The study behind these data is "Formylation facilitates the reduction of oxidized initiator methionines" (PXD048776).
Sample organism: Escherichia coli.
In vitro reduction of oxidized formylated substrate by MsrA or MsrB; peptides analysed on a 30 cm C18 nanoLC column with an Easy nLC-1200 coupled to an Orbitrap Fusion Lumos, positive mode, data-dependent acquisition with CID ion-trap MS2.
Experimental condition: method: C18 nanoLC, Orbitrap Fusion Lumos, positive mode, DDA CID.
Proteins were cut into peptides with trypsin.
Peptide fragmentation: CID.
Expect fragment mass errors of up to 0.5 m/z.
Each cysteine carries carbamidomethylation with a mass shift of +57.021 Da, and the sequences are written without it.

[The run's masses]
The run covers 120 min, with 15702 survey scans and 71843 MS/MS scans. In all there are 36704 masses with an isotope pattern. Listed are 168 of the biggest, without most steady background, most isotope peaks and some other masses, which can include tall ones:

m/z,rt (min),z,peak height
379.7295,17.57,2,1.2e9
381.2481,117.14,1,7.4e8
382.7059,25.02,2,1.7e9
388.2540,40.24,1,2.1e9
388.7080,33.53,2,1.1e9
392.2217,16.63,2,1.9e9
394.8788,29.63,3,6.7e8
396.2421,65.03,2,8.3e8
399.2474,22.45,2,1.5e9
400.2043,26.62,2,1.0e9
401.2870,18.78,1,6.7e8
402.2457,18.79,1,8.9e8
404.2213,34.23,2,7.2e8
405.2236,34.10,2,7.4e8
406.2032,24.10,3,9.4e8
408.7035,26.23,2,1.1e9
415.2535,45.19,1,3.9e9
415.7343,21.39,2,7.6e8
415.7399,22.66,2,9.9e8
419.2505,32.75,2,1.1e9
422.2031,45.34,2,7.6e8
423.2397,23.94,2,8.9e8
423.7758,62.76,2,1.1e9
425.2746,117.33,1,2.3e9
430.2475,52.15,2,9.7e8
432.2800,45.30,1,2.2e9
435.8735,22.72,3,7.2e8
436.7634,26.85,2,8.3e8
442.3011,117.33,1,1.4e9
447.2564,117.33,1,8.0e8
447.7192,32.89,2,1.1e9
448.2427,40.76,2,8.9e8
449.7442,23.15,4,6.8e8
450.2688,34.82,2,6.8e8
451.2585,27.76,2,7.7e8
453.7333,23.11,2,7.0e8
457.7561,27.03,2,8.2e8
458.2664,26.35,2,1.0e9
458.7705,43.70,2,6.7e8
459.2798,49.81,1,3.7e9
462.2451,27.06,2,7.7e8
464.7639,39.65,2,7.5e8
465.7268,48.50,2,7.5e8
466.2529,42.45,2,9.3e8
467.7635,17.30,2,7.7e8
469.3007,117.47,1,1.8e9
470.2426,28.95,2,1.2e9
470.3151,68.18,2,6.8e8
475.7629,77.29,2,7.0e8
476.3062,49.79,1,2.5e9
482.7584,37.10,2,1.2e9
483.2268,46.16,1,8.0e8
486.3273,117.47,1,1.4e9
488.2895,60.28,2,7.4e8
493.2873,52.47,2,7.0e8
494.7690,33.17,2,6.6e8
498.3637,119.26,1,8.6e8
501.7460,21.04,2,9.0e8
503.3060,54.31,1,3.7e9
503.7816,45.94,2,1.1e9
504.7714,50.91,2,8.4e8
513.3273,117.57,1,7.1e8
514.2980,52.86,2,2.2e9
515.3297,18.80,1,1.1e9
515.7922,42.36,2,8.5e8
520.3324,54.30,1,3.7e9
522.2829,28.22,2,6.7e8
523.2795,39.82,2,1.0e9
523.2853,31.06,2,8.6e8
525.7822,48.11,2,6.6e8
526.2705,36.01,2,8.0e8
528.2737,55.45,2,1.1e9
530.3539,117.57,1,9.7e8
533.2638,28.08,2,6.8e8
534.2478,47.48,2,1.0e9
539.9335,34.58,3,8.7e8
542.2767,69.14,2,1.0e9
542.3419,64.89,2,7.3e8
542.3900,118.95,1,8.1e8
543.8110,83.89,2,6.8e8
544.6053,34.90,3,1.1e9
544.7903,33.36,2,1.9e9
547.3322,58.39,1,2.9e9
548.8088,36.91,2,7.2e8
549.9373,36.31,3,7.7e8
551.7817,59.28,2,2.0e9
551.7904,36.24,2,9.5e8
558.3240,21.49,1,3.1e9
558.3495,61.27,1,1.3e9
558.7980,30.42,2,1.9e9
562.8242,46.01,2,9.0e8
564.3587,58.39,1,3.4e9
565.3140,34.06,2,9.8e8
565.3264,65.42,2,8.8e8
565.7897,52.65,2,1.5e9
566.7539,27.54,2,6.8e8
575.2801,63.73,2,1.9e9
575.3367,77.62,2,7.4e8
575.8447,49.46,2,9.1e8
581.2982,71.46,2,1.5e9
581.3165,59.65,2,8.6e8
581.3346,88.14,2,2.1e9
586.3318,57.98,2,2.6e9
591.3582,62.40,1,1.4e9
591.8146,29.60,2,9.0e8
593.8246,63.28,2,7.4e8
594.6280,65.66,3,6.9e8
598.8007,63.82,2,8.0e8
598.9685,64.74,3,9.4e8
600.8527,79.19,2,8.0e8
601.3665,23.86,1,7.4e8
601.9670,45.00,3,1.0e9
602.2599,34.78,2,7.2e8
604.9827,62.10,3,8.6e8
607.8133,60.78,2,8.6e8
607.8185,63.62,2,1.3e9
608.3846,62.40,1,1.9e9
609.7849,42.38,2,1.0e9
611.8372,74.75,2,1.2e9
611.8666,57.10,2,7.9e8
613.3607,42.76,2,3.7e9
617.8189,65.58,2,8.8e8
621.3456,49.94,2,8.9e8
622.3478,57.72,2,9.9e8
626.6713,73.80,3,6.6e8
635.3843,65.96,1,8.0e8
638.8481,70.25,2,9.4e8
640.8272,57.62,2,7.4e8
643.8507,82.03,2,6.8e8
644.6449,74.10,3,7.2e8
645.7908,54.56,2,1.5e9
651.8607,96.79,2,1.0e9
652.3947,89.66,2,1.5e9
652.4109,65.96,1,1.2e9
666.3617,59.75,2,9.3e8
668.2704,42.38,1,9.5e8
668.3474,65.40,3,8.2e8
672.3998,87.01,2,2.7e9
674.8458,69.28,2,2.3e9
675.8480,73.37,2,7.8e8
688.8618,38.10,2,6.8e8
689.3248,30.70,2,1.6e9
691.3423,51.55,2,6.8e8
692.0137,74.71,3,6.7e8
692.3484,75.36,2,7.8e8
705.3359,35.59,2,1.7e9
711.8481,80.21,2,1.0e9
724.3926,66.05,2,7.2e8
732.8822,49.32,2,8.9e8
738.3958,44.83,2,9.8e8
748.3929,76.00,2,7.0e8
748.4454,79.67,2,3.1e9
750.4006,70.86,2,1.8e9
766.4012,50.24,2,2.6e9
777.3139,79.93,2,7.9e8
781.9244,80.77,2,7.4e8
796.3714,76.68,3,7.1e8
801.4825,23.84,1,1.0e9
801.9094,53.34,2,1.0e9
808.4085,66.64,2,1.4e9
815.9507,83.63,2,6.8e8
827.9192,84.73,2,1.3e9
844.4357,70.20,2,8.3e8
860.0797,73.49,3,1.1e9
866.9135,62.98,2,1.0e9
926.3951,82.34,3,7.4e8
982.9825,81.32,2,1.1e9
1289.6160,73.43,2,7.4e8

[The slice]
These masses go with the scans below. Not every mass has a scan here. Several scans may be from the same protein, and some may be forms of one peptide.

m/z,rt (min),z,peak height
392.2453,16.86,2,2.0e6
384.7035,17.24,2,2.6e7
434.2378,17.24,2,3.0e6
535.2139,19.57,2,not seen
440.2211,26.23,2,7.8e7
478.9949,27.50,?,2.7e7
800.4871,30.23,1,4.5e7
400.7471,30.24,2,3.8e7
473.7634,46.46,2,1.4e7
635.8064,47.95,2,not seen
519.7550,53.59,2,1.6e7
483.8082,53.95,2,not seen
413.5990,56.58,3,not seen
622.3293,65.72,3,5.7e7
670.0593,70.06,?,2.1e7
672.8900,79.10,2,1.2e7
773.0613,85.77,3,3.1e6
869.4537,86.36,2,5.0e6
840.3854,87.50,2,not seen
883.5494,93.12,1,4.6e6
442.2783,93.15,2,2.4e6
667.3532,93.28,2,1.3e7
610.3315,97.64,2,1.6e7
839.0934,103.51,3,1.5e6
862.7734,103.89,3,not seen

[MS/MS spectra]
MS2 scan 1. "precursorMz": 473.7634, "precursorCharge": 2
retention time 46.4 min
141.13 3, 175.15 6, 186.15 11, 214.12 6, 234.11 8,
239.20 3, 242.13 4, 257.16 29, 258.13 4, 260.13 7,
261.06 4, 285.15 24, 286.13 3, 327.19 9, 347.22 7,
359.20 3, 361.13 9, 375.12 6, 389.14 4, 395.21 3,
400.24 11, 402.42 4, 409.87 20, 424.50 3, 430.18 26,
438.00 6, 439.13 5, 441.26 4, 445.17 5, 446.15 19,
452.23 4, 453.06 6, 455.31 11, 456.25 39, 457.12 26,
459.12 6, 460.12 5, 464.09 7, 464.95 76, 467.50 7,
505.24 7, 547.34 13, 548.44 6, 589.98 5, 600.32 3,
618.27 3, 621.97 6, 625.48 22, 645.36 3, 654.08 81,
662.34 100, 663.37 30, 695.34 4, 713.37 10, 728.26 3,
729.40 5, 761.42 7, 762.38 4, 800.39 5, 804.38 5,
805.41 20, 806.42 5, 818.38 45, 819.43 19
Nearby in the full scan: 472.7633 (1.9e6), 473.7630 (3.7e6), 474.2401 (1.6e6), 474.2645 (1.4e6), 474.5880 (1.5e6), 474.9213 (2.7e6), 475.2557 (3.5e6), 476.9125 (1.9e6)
Interpreted peaks: 234.11 (y2 +SK), 347.22 (y3 +L), 547.34 (y5 +SI), 662.34 (y6 +D), 761.42 (y7 +V), 818.38 (y8 +G), 409.87 (y8++), 186.15 (b3 +GAG), 285.15 (b4 +V), 400.24 (b5 +D), 600.32 (b7 +SI), 713.37 (b8 +L), 800.39 (b9 +S), 645.36 (y6-NH3), 695.34 (b8-H2O), 257.16 (a4), 464.95 (parent-H2O++), 548.44 (y5 13C), 663.37 (y6 13C), 762.38 (y7 13C), 819.43 (y8 13C)
Assignment: GAGVDSILSK
Estimated probability: 0.99

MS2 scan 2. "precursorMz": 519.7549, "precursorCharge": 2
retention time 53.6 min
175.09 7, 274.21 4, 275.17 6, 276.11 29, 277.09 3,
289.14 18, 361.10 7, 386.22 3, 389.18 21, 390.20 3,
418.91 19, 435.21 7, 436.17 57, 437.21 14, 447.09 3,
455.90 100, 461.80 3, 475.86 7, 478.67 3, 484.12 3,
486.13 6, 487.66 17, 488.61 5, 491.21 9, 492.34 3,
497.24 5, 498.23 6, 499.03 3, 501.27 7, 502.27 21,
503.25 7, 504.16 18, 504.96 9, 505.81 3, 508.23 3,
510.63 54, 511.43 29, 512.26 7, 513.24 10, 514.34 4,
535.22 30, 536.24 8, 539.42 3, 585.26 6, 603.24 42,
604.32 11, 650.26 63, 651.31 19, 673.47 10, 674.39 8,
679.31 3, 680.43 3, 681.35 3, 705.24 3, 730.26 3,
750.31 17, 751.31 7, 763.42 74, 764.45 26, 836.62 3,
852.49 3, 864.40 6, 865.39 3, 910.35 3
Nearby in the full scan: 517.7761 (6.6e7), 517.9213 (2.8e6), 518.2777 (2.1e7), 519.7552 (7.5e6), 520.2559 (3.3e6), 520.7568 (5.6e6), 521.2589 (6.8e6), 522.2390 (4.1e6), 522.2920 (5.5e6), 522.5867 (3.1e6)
Interpreted peaks: 175.09 (y1 +R), 289.14 (y2 +N), 436.17 (y3 +F), 535.22 (y4 +V), 650.26 (y5 +D), 763.42 (y6 +L), 910.35 (y7 +M(ox)), 455.90 (y7++), 491.21 (y8++ +A), 276.11 (b3 +GAM(ox)), 389.18 (b4 +L), 504.16 (b5 +D), 603.24 (b6 +V), 750.31 (b7 +F), 864.40 (b8 +N), 486.13 (b5-H2O), 585.26 (b6-H2O), 510.63 (parent-H2O++), 390.20 (b4 13C), 437.21 (y3 13C), 536.24 (y4 13C), 604.32 (b6 13C), 651.31 (y5 13C), 751.31 (b7 13C), 764.45 (y6 13C), 865.39 (b8 13C)
Assignment: GAM(ox)LDVFNR
Estimated probability: 0.99

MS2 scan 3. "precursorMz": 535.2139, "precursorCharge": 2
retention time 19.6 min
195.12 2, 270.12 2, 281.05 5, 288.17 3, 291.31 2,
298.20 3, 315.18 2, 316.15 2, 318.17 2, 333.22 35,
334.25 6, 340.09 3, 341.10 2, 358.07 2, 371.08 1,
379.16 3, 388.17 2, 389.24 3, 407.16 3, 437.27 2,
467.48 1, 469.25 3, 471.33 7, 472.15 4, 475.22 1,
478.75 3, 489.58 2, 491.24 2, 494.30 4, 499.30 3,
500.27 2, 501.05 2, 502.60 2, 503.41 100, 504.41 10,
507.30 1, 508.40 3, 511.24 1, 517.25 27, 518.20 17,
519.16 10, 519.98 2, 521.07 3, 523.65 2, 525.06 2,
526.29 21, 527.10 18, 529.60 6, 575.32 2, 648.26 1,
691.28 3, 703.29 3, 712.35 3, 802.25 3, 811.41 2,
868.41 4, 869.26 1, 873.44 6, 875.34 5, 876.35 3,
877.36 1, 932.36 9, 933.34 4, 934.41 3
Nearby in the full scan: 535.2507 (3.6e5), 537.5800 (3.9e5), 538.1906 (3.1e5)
Interpreted peaks: 379.16 (y3 +GM(ox)R), 712.35 (y6 +GFE), 875.34 (y7 +M(diox)), 932.36 (y8 +G), 195.12 (b2 +HG), 358.07 (b3 +M(diox)), 691.28 (b6 +GFE), 340.09 (b3-H2O), 526.29 (parent-H2O++), 876.35 (y7 13C), 933.34 (y8 13C)
Assignment: HGM(diox)GFEGM(ox)R
Estimated probability: 0.40
Other possibilities: something else (prob. 0.60)

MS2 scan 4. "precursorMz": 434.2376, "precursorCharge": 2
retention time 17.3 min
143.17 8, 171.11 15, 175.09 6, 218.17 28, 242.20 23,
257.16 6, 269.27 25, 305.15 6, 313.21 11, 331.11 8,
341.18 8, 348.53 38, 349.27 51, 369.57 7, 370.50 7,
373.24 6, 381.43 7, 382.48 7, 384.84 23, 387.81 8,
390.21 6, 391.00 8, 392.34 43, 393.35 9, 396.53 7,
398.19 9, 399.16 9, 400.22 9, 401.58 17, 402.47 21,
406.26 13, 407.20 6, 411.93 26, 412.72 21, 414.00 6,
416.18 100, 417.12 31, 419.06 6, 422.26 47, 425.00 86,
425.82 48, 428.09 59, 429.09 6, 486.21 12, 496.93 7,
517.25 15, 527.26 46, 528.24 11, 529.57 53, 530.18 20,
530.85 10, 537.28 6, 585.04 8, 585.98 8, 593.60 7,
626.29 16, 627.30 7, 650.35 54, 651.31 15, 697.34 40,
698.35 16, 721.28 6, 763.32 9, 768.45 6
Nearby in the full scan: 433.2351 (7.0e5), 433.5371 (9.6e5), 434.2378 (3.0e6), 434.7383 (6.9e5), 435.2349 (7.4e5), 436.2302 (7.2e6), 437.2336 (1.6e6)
Interpreted peaks: 218.17 (y2 +AK), 527.26 (y5 +GHD), 626.29 (y6 +V), 697.34 (y7 +A), 349.27 (y7++), 768.45 (y8 +A), 384.84 (y8++), 171.11 (b2 +VA), 242.20 (b3 +A), 341.18 (b4 +V), 398.19 (b5 +G), 650.35 (b7 +HD), 721.28 (b8 +A), 517.25 (b6-H2O), 143.17 (a2), 313.21 (a4), 425.00 (parent-H2O++), 528.24 (y5 13C), 627.30 (y6 13C), 651.31 (b7 13C), 698.35 (y7 13C)
Assignment: VAAVGHDAK
Estimated probability: 0.99

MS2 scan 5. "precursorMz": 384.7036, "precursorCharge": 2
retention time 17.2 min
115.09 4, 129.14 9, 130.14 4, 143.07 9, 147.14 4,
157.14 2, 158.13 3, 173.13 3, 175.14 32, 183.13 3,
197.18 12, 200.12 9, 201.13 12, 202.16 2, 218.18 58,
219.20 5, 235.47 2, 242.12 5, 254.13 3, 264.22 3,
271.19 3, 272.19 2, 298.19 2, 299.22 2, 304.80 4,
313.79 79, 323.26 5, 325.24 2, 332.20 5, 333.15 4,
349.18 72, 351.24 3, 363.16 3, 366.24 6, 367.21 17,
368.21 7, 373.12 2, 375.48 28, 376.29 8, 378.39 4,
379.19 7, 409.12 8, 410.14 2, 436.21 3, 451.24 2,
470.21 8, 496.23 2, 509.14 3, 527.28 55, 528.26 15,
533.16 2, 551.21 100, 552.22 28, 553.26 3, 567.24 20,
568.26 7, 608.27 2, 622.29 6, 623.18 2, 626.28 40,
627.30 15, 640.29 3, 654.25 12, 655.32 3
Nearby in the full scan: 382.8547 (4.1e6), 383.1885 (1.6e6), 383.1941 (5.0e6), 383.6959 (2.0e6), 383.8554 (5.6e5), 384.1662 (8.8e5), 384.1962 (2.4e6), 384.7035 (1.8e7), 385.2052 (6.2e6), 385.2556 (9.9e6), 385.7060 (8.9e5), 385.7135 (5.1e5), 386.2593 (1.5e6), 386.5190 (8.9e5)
Against scan 4, this peptide measures about 99.07 Da lighter. The two peak together, so the shorter may have broken off the longer in the ion source. Recurring here: that scan's y2, y5, y6 and y7++. Moved by the same mass: that scan's b3 to 143.07 (b2 here), b4 to 242.12 (b3 here), b5 to 299.22 (b4 here), b7 to 551.21 (b6 here), b8 to 622.29 (b7 here).
Interpreted peaks: 147.14 (y1 +K), 218.18 (y2 +A), 333.15 (y3 +D), 470.21 (y4 +H), 527.28 (y5 +G), 626.28 (y6 +V), 313.79 (y6++), 349.18 (y7++ +A), 143.07 (b2 +AA), 242.12 (b3 +V), 299.22 (b4 +G), 436.21 (b5 +H), 551.21 (b6 +D), 622.29 (b7 +A), 129.14 (y1-H2O), 200.12 (y2-H2O), 201.13 (y2-NH3), 509.14 (y5-H2O), 608.27 (y6-H2O), 115.09 (a2), 271.19 (a4), 375.48 (parent-H2O++), 528.26 (y5 13C), 552.22 (b6 13C), 623.18 (b7 13C), 627.30 (y6 13C)
Assignment: AAVGHDAK
Estimated probability: 0.99

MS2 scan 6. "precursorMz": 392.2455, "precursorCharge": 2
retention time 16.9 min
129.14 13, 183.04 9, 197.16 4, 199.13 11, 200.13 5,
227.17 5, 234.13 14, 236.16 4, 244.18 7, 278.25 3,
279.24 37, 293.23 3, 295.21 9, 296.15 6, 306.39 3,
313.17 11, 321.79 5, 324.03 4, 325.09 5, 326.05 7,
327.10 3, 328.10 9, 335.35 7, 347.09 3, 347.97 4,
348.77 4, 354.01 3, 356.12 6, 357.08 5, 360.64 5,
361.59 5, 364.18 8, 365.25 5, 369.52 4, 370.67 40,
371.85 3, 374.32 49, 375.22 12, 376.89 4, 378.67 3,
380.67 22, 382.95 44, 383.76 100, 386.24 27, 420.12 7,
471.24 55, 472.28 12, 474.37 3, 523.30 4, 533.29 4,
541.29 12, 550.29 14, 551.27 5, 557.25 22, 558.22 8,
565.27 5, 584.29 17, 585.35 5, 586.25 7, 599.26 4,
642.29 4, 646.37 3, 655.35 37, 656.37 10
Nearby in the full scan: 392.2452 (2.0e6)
Interpreted peaks: 374.32 (y3 +QAR), 471.24 (y4 +P), 584.29 (y5 +I), 655.35 (y6 +A), 328.10 (y6++), 200.13 (b2 +KA), 313.17 (b3 +I), 356.12 (y3-H2O), 183.04 (b2-NH3), 295.21 (b3-H2O), 382.95 (parent-H2O++), 375.22 (y3 13C), 472.28 (y4 13C), 585.35 (y5 13C), 656.37 (y6 13C)
Assignment: KAIPQAR
Estimated probability: 0.95

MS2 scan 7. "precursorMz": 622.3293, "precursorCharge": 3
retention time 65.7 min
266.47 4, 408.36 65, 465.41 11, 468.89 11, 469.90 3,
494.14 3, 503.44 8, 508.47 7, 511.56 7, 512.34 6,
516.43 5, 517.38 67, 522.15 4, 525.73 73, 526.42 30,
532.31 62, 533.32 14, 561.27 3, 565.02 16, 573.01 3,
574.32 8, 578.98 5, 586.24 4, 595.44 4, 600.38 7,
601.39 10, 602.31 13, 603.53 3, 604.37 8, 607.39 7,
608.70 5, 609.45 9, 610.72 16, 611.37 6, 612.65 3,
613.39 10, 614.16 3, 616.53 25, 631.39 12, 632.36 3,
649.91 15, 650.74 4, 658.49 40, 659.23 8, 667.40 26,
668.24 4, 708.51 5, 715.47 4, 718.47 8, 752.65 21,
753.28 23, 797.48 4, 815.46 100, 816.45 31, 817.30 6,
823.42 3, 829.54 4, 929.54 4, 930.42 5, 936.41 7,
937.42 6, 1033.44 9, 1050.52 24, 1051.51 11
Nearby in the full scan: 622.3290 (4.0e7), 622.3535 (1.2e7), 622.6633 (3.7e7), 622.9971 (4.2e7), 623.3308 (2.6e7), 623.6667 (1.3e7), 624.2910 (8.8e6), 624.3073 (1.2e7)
Interpreted peaks: 532.31 (y4), 631.39 (y5 +V), 718.47 (y6 +S), 815.46 (y7 +P), 408.36 (y7++), 929.54 (y8 +N), 465.41 (y8++), 595.44 (y10++ +M(ox)L), 708.51 (y12++ +PE), 823.42 (b7), 936.41 (b8 +L), 468.89 (b8++), 1050.52 (b9 +N), 525.73 (b9++), 574.32 (b10++ +P), 667.40 (b12++ +SV), 613.39 (y5-H2O), 797.48 (y7-H2O), 616.53 (parent-H2O+++), 533.32 (y4 13C), 632.36 (y5 13C), 816.45 (y7 13C), 1051.51 (b9 13C)
Assignment: LQAHPEM(ox)LNPSVPLFR
Estimated probability: 0.99

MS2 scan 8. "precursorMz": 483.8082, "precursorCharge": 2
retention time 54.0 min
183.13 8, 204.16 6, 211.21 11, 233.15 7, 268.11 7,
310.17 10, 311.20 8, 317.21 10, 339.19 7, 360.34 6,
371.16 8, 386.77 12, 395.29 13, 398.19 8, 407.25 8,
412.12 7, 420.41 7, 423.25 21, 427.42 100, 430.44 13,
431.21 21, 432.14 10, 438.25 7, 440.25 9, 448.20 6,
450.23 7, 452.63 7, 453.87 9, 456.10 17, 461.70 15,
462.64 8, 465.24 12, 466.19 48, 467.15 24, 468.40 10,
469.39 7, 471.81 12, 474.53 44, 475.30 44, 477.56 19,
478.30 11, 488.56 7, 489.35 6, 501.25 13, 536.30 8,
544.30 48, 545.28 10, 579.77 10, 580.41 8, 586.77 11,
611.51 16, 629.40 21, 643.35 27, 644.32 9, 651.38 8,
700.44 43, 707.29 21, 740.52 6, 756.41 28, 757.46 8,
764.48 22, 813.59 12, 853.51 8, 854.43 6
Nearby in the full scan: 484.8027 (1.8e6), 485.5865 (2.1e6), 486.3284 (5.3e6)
Interpreted peaks: 431.21 (y4), 544.30 (y5 +I), 643.35 (y6 +V), 756.41 (y7 +L), 853.51 (y8 +P), 427.42 (y8++), 211.21 (b2 +IP), 423.25 (b4 +LV), 536.30 (b5 +I), 183.13 (a2), 395.29 (a4), 764.48 (a8), 474.53 (parent-H2O++), 545.28 (y5 13C), 644.32 (y6 13C), 757.46 (y7 13C)
Assignment: IPLVIANAR
Estimated probability: 0.99

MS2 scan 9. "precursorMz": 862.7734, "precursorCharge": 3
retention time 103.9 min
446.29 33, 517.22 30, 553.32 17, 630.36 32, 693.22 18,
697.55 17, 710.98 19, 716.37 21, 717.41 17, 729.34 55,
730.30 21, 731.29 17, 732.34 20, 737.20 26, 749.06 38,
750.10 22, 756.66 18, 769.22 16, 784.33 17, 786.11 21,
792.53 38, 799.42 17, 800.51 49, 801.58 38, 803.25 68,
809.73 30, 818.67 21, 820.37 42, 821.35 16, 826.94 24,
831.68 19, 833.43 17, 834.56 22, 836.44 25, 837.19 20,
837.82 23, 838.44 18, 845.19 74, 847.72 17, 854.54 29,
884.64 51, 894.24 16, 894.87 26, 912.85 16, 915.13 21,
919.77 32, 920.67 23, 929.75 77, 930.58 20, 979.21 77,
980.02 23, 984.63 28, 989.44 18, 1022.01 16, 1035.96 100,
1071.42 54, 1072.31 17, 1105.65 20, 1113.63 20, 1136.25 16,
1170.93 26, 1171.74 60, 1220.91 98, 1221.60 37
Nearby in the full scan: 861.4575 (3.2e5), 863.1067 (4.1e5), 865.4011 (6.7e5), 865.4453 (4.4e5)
Interpreted peaks: 446.29 (y4), 517.22 (y5 +A), 630.36 (y6 +I), 729.34 (y7 +V), 800.51 (y8 +A), 984.63 (y10 +AL), 1113.63 (y11 +E), 919.77 (y19++), 820.37 (b9), 894.24 (b19++), 929.75 (b20++ +A), 979.21 (b21++ +V), 1035.96 (b22++ +I), 1071.42 (b23++ +A), 1220.91 (b26++ +EAV), 730.30 (y7 13C), 821.35 (b9 13C)
Assignment: AVGDEGGYAPNLGSNAEALAVIAEAVK
Estimated probability: 0.90

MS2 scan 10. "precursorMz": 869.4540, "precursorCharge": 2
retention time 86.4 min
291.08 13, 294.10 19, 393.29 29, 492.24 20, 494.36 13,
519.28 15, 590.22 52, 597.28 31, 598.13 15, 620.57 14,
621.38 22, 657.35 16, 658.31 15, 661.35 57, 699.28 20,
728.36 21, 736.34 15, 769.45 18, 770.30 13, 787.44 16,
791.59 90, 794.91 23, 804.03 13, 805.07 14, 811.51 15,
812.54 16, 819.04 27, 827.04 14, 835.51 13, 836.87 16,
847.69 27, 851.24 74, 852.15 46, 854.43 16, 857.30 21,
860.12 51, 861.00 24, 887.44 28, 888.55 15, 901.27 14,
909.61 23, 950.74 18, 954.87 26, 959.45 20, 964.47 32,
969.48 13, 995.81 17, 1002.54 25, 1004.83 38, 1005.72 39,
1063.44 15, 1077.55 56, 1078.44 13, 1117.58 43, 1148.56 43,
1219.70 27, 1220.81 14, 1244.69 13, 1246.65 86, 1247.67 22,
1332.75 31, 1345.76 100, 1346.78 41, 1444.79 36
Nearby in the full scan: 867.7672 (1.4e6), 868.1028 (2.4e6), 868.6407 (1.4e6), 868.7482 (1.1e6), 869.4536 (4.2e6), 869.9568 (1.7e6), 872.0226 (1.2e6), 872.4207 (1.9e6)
Interpreted peaks: 291.08 (y3 +SGK), 519.28 (y5 +LD), 590.22 (y6 +A), 661.35 (y7 +A), 887.44 (y9 +LL), 1002.54 (y10 +D), 1117.58 (y11 +D), 1246.65 (y12 +E), 1345.76 (y13 +V), 1444.79 (y14 +V), 791.59 (y15++ +H), 294.10 (b3 +GVH), 393.29 (b4 +V), 492.24 (b5 +V), 621.38 (b6 +E), 736.34 (b7 +D), 851.24 (b8 +D), 964.47 (b9 +L), 1077.55 (b10 +L), 1148.56 (b11 +A), 1219.70 (b12 +A), 1332.75 (b13 +L), 860.12 (parent-H2O++), 852.15 (b8 13C), 888.55 (y9 13C), 1078.44 (b10 13C), 1220.81 (b12 13C), 1247.67 (y12 13C), 1346.78 (y13 13C)
Assignment: GVHVVEDDLLAALDSGK
Estimated probability: 0.99

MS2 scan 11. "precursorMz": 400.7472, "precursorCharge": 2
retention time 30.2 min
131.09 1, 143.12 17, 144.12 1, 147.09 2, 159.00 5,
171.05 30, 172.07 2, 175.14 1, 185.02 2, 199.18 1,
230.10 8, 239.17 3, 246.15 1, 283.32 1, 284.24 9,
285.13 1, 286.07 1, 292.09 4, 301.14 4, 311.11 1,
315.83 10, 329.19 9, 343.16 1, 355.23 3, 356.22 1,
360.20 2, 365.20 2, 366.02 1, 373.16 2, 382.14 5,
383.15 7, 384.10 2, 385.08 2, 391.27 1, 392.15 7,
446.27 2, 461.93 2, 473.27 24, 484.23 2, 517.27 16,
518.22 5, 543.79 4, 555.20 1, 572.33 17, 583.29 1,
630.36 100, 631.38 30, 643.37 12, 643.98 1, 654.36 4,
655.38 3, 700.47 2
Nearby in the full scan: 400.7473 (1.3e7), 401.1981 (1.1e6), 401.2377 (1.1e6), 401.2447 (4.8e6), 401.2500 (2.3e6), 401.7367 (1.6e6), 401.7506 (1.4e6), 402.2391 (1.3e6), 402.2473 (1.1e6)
Relative to scan 9, the neutral mass is about 1785.82 Da lighter. Recurring here: scan 9's y4, y5 and y6.
Interpreted peaks: 147.09 (y1 +K), 446.27 (y4 +EAV), 517.27 (y5 +A), 630.36 (y6 +I), 315.83 (y6++), 171.05 (b2 +AV), 284.24 (b3 +I), 355.23 (b4 +A), 484.23 (b5 +E), 654.36 (b7 +AV), 143.12 (a2), 518.22 (y5 13C), 631.38 (y6 13C)
Assignment: AVIAEAVK
Estimated probability: 0.99

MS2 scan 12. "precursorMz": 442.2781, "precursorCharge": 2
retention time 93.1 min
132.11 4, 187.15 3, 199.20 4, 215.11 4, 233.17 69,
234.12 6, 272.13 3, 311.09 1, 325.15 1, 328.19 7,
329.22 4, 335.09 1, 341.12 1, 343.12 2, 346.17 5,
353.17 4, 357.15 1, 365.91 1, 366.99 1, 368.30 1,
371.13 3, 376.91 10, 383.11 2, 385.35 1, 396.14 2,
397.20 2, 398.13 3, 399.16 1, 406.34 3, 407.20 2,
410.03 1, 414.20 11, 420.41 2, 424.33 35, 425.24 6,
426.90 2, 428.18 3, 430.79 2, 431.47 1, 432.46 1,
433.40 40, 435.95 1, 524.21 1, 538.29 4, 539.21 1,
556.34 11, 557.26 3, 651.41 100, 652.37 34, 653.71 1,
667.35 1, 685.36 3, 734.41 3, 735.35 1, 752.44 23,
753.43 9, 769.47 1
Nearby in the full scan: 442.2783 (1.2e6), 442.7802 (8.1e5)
Interpreted peaks: 132.11 (y1 +L), 233.17 (y2 +T), 346.17 (y3 +I), 556.34 (y5 +PL), 685.36 (y6 +E), 199.20 (b2 +VV), 425.24 (b4 +EP), 538.29 (b5 +L), 651.41 (b6 +I), 752.44 (b7 +T), 215.11 (y2-H2O), 734.41 (b7-H2O), 433.40 (parent-H2O++), 539.21 (b5 13C), 557.26 (y5 13C), 652.37 (b6 13C), 735.35 (b7-H2O 13C), 753.43 (b7 13C)
Assignment: VVEPLITL
Estimated probability: 0.99

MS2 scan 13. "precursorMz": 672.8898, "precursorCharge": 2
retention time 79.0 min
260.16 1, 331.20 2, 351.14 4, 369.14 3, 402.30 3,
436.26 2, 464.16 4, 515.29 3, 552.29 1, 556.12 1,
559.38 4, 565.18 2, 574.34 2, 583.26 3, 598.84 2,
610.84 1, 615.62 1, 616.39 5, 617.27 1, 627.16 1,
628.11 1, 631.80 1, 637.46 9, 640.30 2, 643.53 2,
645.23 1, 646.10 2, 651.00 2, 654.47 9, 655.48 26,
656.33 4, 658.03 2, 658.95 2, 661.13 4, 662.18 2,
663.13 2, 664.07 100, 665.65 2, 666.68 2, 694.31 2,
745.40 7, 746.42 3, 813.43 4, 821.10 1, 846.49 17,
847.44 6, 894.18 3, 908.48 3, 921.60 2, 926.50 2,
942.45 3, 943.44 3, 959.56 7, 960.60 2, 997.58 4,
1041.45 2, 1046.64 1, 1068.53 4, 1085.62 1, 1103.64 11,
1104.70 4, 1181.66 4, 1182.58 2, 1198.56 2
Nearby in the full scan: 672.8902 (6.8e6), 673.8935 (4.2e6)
Interpreted peaks: 260.16 (y2 +IK), 331.20 (y3 +A), 402.30 (y4 +A), 515.29 (y5 +L), 616.39 (y6 +T), 745.40 (y7 +E), 846.49 (y8 +T), 959.56 (y9 +L), 1103.64 (y11 +GS), 942.45 (y9-NH3), 369.14 (b4-NH3), 583.26 (b6-NH3), 813.43 (b8-NH3), 997.58 (b10-NH3), 1068.53 (b11-NH3), 1181.66 (b12-NH3), 664.07 (parent-H2O++), 617.27 (y6 13C), 746.42 (y7 13C), 847.44 (y8 13C), 960.60 (y9 13C), 1104.70 (y11 13C), 1182.58 (b12-NH3 13C)
Assignment: QIGSLTETLAAIK
Estimated probability: 0.99

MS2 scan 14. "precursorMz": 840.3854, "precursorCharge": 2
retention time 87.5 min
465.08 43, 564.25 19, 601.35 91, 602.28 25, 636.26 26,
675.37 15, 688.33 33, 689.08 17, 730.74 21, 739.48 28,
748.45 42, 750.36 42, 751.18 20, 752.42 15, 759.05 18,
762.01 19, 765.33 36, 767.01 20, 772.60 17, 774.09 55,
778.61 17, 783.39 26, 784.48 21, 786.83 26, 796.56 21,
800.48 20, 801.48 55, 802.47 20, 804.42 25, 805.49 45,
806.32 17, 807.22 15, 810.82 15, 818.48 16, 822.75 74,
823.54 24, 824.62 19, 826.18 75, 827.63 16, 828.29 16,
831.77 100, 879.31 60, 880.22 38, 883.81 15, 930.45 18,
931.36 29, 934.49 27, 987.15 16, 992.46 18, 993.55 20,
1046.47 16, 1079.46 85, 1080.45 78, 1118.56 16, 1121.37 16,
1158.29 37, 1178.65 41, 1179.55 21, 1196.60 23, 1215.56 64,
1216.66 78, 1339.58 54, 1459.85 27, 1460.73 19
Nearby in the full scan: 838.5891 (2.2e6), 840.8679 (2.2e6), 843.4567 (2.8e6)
Interpreted peaks: 465.08 (y4), 750.36 (y7 +DGL), 879.31 (y8 +E), 992.46 (y9 +I), 1079.46 (y10 +S), 1178.65 (y11 +V), 601.35 (b5), 688.33 (b6 +S), 801.48 (b7 +I), 930.45 (b8 +E), 1215.56 (b11 +DGL), 1459.85 (b13 +DE), 783.39 (b7-H2O), 831.77 (parent-H2O++), 602.28 (b5 13C), 751.18 (y7 13C), 802.47 (b7 13C), 880.22 (y8 13C), 1179.55 (y11 13C), 1460.73 (b13 13C)
Assignment: QYPIVSIEDGLDESD
Estimated probability: 0.99

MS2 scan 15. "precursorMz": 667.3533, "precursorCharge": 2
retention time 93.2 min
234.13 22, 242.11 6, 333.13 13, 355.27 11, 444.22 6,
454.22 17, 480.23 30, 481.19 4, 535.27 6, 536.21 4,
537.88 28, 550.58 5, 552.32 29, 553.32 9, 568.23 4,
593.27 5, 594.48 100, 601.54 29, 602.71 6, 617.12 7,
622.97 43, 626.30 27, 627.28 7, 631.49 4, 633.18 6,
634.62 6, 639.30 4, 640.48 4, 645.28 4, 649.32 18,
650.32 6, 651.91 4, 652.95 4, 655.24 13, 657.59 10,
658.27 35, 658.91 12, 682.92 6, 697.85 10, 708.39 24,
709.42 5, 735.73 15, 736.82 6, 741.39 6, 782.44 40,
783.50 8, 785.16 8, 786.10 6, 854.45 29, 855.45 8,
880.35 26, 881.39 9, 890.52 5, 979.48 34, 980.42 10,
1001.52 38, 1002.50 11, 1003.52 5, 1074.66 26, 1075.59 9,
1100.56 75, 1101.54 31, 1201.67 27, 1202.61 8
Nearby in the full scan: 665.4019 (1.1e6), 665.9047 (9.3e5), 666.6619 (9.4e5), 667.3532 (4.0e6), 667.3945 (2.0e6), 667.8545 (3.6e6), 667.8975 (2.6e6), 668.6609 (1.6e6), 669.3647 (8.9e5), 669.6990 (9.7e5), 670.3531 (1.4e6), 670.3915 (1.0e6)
Interpreted peaks: 234.13 (y2 +TN), 333.13 (y3 +V), 480.23 (y4 +F), 593.27 (y5 +L), 708.39 (y6 +D), 880.35 (y8 +GD), 979.48 (y9 +V), 242.11 (b2 +IQ), 355.27 (b3 +L), 454.22 (b4 +V), 626.30 (b6 +GD), 741.39 (b7 +D), 854.45 (b8 +L), 1001.52 (b9 +F), 1100.56 (b10 +V), 1201.67 (b11 +T), 658.27 (parent-H2O++), 481.19 (y4 13C), 627.28 (b6 13C), 709.42 (y6 13C), 855.45 (b8 13C), 881.39 (y8 13C), 980.42 (y9 13C), 1002.50 (b9 13C), 1101.54 (b10 13C)
Assignment: IQLVGDDLFVTN
Estimated probability: 0.99

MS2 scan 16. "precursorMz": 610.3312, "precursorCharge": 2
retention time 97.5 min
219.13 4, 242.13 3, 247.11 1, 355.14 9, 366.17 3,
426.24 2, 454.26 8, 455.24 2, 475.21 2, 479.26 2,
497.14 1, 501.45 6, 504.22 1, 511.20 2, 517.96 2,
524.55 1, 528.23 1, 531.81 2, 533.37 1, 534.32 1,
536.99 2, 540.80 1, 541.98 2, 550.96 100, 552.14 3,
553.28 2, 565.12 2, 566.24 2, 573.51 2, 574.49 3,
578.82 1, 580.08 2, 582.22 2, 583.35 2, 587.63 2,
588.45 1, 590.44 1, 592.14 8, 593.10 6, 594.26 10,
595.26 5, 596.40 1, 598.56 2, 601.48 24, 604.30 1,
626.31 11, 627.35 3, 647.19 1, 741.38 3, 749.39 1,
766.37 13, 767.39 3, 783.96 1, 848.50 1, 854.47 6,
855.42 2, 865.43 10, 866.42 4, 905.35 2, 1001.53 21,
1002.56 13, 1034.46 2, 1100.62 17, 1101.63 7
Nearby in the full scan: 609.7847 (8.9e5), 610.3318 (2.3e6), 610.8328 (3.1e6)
Relative to scan 15, the neutral mass is about 114.04 Da lighter. Recurring here: that scan's b2, b3, b4, b6, b7, b8, b9 and b10. Moved by the same mass: that scan's y3 to 219.13 (y2 here), y4 to 366.17 (y3 here), y5 to 479.26 (y4 here), y6 to 594.26 (y5 here), y8 to 766.37 (y7 here).
Interpreted peaks: 219.13 (y2 +VT), 366.17 (y3 +F), 479.26 (y4 +L), 594.26 (y5 +D), 766.37 (y7 +GD), 865.43 (y8 +V), 242.13 (b2 +IQ), 355.14 (b3 +L), 454.26 (b4 +V), 626.31 (b6 +GD), 741.38 (b7 +D), 854.47 (b8 +L), 1001.53 (b9 +F), 1100.62 (b10 +V), 601.48 (parent-H2O++), 455.24 (b4 13C), 595.26 (y5 13C), 627.35 (b6 13C), 767.39 (y7 13C), 855.42 (b8 13C), 866.42 (y8 13C), 1002.56 (b9 13C), 1101.63 (b10 13C)
Assignment: IQLVGDDLFVT
Estimated probability: 0.99

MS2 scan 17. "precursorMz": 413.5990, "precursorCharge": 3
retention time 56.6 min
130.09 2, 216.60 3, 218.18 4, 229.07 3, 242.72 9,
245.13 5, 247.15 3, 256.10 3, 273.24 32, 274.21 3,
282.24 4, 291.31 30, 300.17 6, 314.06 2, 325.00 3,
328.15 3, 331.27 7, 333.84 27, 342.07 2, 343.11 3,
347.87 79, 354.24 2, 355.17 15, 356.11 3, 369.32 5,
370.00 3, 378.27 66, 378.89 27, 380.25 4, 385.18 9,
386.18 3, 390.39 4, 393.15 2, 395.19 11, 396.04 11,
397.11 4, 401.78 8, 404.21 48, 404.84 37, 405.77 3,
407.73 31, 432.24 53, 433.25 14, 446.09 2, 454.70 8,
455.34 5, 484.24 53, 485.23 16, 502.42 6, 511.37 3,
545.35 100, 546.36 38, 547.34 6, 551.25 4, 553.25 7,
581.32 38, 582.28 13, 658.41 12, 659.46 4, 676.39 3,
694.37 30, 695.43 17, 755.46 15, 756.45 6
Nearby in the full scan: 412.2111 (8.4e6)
Interpreted peaks: 218.18 (y2 +AK), 331.27 (y3 +L), 432.24 (y4 +T), 545.35 (y5 +I), 273.24 (y5++), 658.41 (y6 +L), 755.46 (y7 +P), 378.27 (y7++), 256.10 (b2 +RV), 355.17 (b3 +V), 484.24 (b4 +E), 242.72 (b4++), 581.32 (b5 +P), 291.31 (b5++), 694.37 (b6 +L), 347.87 (b6++), 404.21 (b7++ +I), 454.70 (b8++ +T), 511.37 (b9++ +L), 130.09 (y1-NH3), 676.39 (b6-H2O), 395.19 (b7-H2O++), 407.73 (parent-H2O+++), 356.11 (b3 13C), 433.25 (y4 13C), 485.23 (b4 13C), 546.36 (y5 13C), 582.28 (b5 13C), 659.46 (y6 13C), 695.43 (b6 13C), 756.45 (y7 13C)
Assignment: RVVEPLITLAK
Estimated probability: 0.99

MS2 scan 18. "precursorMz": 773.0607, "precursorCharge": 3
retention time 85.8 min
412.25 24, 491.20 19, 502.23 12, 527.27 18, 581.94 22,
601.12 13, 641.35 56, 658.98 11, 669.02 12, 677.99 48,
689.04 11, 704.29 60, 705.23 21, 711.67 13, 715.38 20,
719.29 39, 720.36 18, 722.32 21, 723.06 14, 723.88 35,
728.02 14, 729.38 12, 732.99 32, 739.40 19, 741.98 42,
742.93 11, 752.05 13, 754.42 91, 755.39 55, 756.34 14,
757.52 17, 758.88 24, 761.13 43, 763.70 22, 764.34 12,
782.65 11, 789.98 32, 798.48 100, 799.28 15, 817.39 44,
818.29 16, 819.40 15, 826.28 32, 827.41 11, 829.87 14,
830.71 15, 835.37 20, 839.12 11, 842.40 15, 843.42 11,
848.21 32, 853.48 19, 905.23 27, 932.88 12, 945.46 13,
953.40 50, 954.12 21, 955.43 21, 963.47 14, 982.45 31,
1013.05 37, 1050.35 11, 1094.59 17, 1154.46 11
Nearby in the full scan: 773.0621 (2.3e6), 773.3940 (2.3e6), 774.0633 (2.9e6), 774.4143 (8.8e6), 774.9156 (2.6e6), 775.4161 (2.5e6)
Interpreted peaks: 412.25 (y4), 527.27 (y5 +D), 641.35 (y6 +N), 754.42 (y7 +L), 853.48 (y8 +V), 982.45 (y9 +E), 677.99 (y12++ +PFQ), 741.98 (y13++ +K), 798.48 (y14++ +L), 848.21 (y15++ +V), 905.23 (y16++ +N), 1013.05 (y18++ +DT), 1094.59 (y19++ +Y), 722.32 (b6), 835.37 (b7 +L), 963.47 (b8 +K), 732.99 (b12++), 782.65 (b13++ +V), 953.40 (b16++ +LND), 491.20 (b4-H2O), 704.29 (b6-H2O), 817.39 (b7-H2O), 945.46 (b8-H2O), 723.88 (b12-H2O++), 839.12 (b14++ or y15-H2O++), 755.39 (y7 13C), 818.29 (b7-H2O 13C)
Assignment: EYDTNVLKPFQEVLNDPAPK
Estimated probability: 0.99

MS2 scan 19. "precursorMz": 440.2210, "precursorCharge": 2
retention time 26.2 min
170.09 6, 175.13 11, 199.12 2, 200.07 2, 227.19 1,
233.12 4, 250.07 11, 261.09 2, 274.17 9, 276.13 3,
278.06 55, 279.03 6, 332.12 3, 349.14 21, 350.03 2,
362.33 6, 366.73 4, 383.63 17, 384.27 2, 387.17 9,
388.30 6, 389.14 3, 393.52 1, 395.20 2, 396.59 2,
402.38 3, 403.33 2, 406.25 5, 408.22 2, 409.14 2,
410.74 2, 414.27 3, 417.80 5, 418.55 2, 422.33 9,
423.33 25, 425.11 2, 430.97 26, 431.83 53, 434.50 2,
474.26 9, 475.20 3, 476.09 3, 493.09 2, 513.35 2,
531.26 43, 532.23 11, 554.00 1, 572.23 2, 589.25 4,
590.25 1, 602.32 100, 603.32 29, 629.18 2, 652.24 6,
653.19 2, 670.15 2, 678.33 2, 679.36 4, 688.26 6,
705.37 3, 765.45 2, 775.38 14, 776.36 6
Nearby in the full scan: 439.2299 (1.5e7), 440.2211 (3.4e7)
Interpreted peaks: 175.13 (y1 +R), 274.17 (y2 +V), 387.17 (y3 +L), 474.26 (y4 +S), 531.26 (y5 +G), 602.32 (y6 +A), 765.45 (y7 +M(diox)), 383.63 (y7++), 278.06 (b2 +NM(diox)), 349.14 (b3 +A), 406.25 (b4 +G), 705.37 (b7 +SLV), 332.12 (b3-NH3), 476.09 (b5-NH3), 589.25 (b6-NH3), 688.26 (b7-NH3), 250.07 (a2), 430.97 (parent-H2O++), 350.03 (b3 13C), 532.23 (y5 13C), 590.25 (b6-NH3 13C), 603.32 (y6 13C)
Assignment: NM(diox)AGSLVR
Estimated probability: 0.90

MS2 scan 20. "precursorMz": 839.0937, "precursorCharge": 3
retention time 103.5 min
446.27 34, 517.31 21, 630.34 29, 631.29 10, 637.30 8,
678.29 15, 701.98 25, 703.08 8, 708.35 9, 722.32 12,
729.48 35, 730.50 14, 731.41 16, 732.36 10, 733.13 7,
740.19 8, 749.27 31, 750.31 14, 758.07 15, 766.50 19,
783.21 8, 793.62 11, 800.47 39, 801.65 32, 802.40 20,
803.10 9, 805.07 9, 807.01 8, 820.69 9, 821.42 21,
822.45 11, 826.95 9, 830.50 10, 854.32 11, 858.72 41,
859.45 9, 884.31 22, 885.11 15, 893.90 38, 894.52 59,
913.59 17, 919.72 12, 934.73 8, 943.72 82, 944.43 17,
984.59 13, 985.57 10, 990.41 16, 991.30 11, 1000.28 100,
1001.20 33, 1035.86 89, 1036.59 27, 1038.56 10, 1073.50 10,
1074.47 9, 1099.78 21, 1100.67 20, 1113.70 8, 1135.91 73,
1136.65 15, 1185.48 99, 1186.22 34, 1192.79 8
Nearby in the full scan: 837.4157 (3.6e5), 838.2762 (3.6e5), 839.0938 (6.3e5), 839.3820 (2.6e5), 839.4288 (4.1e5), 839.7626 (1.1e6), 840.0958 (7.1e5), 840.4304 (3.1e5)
Relative to scan 9, this peptide measures about 71.04 Da lighter. Shared peaks include scan 9's y4, y5, y6, y7, y8, y10, y11 and y19++. Moved by the same mass, divided by the ion's charge: that scan's b9 to 749.27 (b8 here), b19++ to 858.72 (b18++ here), b20++ to 893.90 (b19++ here), b21++ to 943.72 (b20++ here), b22++ to 1000.28 (b21++ here).
Interpreted peaks: 446.27 (y4), 517.31 (y5 +A), 630.34 (y6 +I), 729.48 (y7 +V), 800.47 (y8 +A), 913.59 (y9 +L), 984.59 (y10 +A), 1113.70 (y11 +E), 884.31 (y18++), 919.72 (y19++ +A), 678.29 (b7), 749.27 (b8 +A), 1073.50 (b11 +PNL), 701.98 (b15++), 766.50 (b16++ +E), 858.72 (b18++ +AL), 893.90 (b19++ +A), 943.72 (b20++ +V), 1000.28 (b21++ +I), 1035.86 (b22++ +A), 1135.91 (b24++ +EA), 1185.48 (b25++ +V), 631.29 (y6 13C), 730.50 (y7 13C), 750.31 (b8 13C), 985.57 (y10 13C), 1074.47 (b11 13C)
Assignment: VGDEGGYAPNLGSNAEALAVIAEAVK
Estimated probability: 0.90

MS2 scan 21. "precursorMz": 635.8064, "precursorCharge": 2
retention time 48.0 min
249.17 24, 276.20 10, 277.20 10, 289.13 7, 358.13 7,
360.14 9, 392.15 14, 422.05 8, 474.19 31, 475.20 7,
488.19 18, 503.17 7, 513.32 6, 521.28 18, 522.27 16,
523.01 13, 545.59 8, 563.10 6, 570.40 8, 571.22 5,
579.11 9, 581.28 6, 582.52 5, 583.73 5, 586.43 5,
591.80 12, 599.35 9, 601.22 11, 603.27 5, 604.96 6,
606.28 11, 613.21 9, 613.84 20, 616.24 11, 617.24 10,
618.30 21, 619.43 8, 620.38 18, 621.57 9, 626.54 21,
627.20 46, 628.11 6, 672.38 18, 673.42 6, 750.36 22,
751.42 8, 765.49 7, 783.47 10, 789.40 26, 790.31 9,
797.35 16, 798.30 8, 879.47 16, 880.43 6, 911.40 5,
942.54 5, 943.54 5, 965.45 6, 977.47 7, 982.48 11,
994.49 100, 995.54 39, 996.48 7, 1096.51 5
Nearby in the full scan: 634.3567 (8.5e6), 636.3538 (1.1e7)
Interpreted peaks: 289.13 (y2 +NR), 360.14 (y3 +A), 474.19 (y4 +N), 750.36 (y6 +LY), 879.47 (y7 +E), 994.49 (y8 +D), 277.20 (b2 +YI), 392.15 (b3 +D), 521.28 (b4 +E), 797.35 (b6 +LY), 911.40 (b7 +N), 982.48 (b8 +A), 1096.51 (b9 +N), 977.47 (y8-NH3), 503.17 (b4-H2O), 616.24 (b5-H2O), 965.45 (b8-NH3), 249.17 (a2), 627.20 (parent-H2O++), 475.20 (y4 13C), 751.42 (y6 13C), 798.30 (b6 13C), 880.43 (y7 13C), 995.54 (y8 13C)
Assignment: YIDELYNANR
Estimated probability: 0.99

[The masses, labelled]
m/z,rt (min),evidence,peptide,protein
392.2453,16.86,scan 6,KAIPQAR,ghrA
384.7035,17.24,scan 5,AAVGHDAK,mreB
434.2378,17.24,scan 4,VAAVGHDAK,mreB
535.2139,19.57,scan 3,HGM(diox)GFEGM(ox)R (only a guess),"gdhA, if the peptide is right"
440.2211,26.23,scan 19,NM(diox)AGSLVR,rplQ
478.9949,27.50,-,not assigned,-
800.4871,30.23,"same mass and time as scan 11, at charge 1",AVIAEAVK,eno
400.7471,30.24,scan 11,AVIAEAVK,eno
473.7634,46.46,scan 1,GAGVDSILSK,ghrA
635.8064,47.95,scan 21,YIDELYNANR,speD
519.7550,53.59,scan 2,GAM(ox)LDVFNR,ghrA
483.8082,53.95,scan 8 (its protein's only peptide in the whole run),IPLVIANAR,waaA (rests on one peptide)
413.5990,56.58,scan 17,RVVEPLITLAK,rplQ
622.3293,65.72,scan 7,LQAHPEM(ox)LNPSVPLFR,ghrA
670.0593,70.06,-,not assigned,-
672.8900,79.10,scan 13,QIGSLTETLAAIK,eno
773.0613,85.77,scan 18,EYDTNVLKPFQEVLNDPAPK,eptC
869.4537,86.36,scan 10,GVHVVEDDLLAALDSGK,ghrA
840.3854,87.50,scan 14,QYPIVSIEDGLDESD,eno
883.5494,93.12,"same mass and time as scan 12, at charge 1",VVEPLITL,rplQ
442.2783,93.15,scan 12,VVEPLITL,rplQ
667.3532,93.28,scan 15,IQLVGDDLFVTN,eno
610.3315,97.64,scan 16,IQLVGDDLFVT,eno
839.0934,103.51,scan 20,VGDEGGYAPNLGSNAEALAVIAEAVK,eno
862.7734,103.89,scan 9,AVGDEGGYAPNLGSNAEALAVIAEAVK,eno

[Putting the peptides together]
- Scans 1, 2, 6, 7 and 10: 5 peptides of Glyoxylate/hydroxypyruvate reductase A (ghrA, P75913). These scans cover residues 21-27, 64-89, 228-244 and 247-255 of its 312 residues.
- Scans 4 and 5: 2 peptides of Cell shape-determining protein MreB (mreB, P0A9X4). These scans cover residues 52-60 of its 347 residues.
- Scans 9, 11, 13, 14, 15, 16 and 20: 7 peptides of Enolase (eno, P0A6Q1). These scans cover residues 205-231, 283-297, 312-323 and 345-357 of its 432 residues.
- Scans 12, 17 and 19: 3 peptides of Large ribosomal subunit protein bL17 (rplQ, P0AG46). These scans cover residues 23-30 and 46-56 of its 127 residues.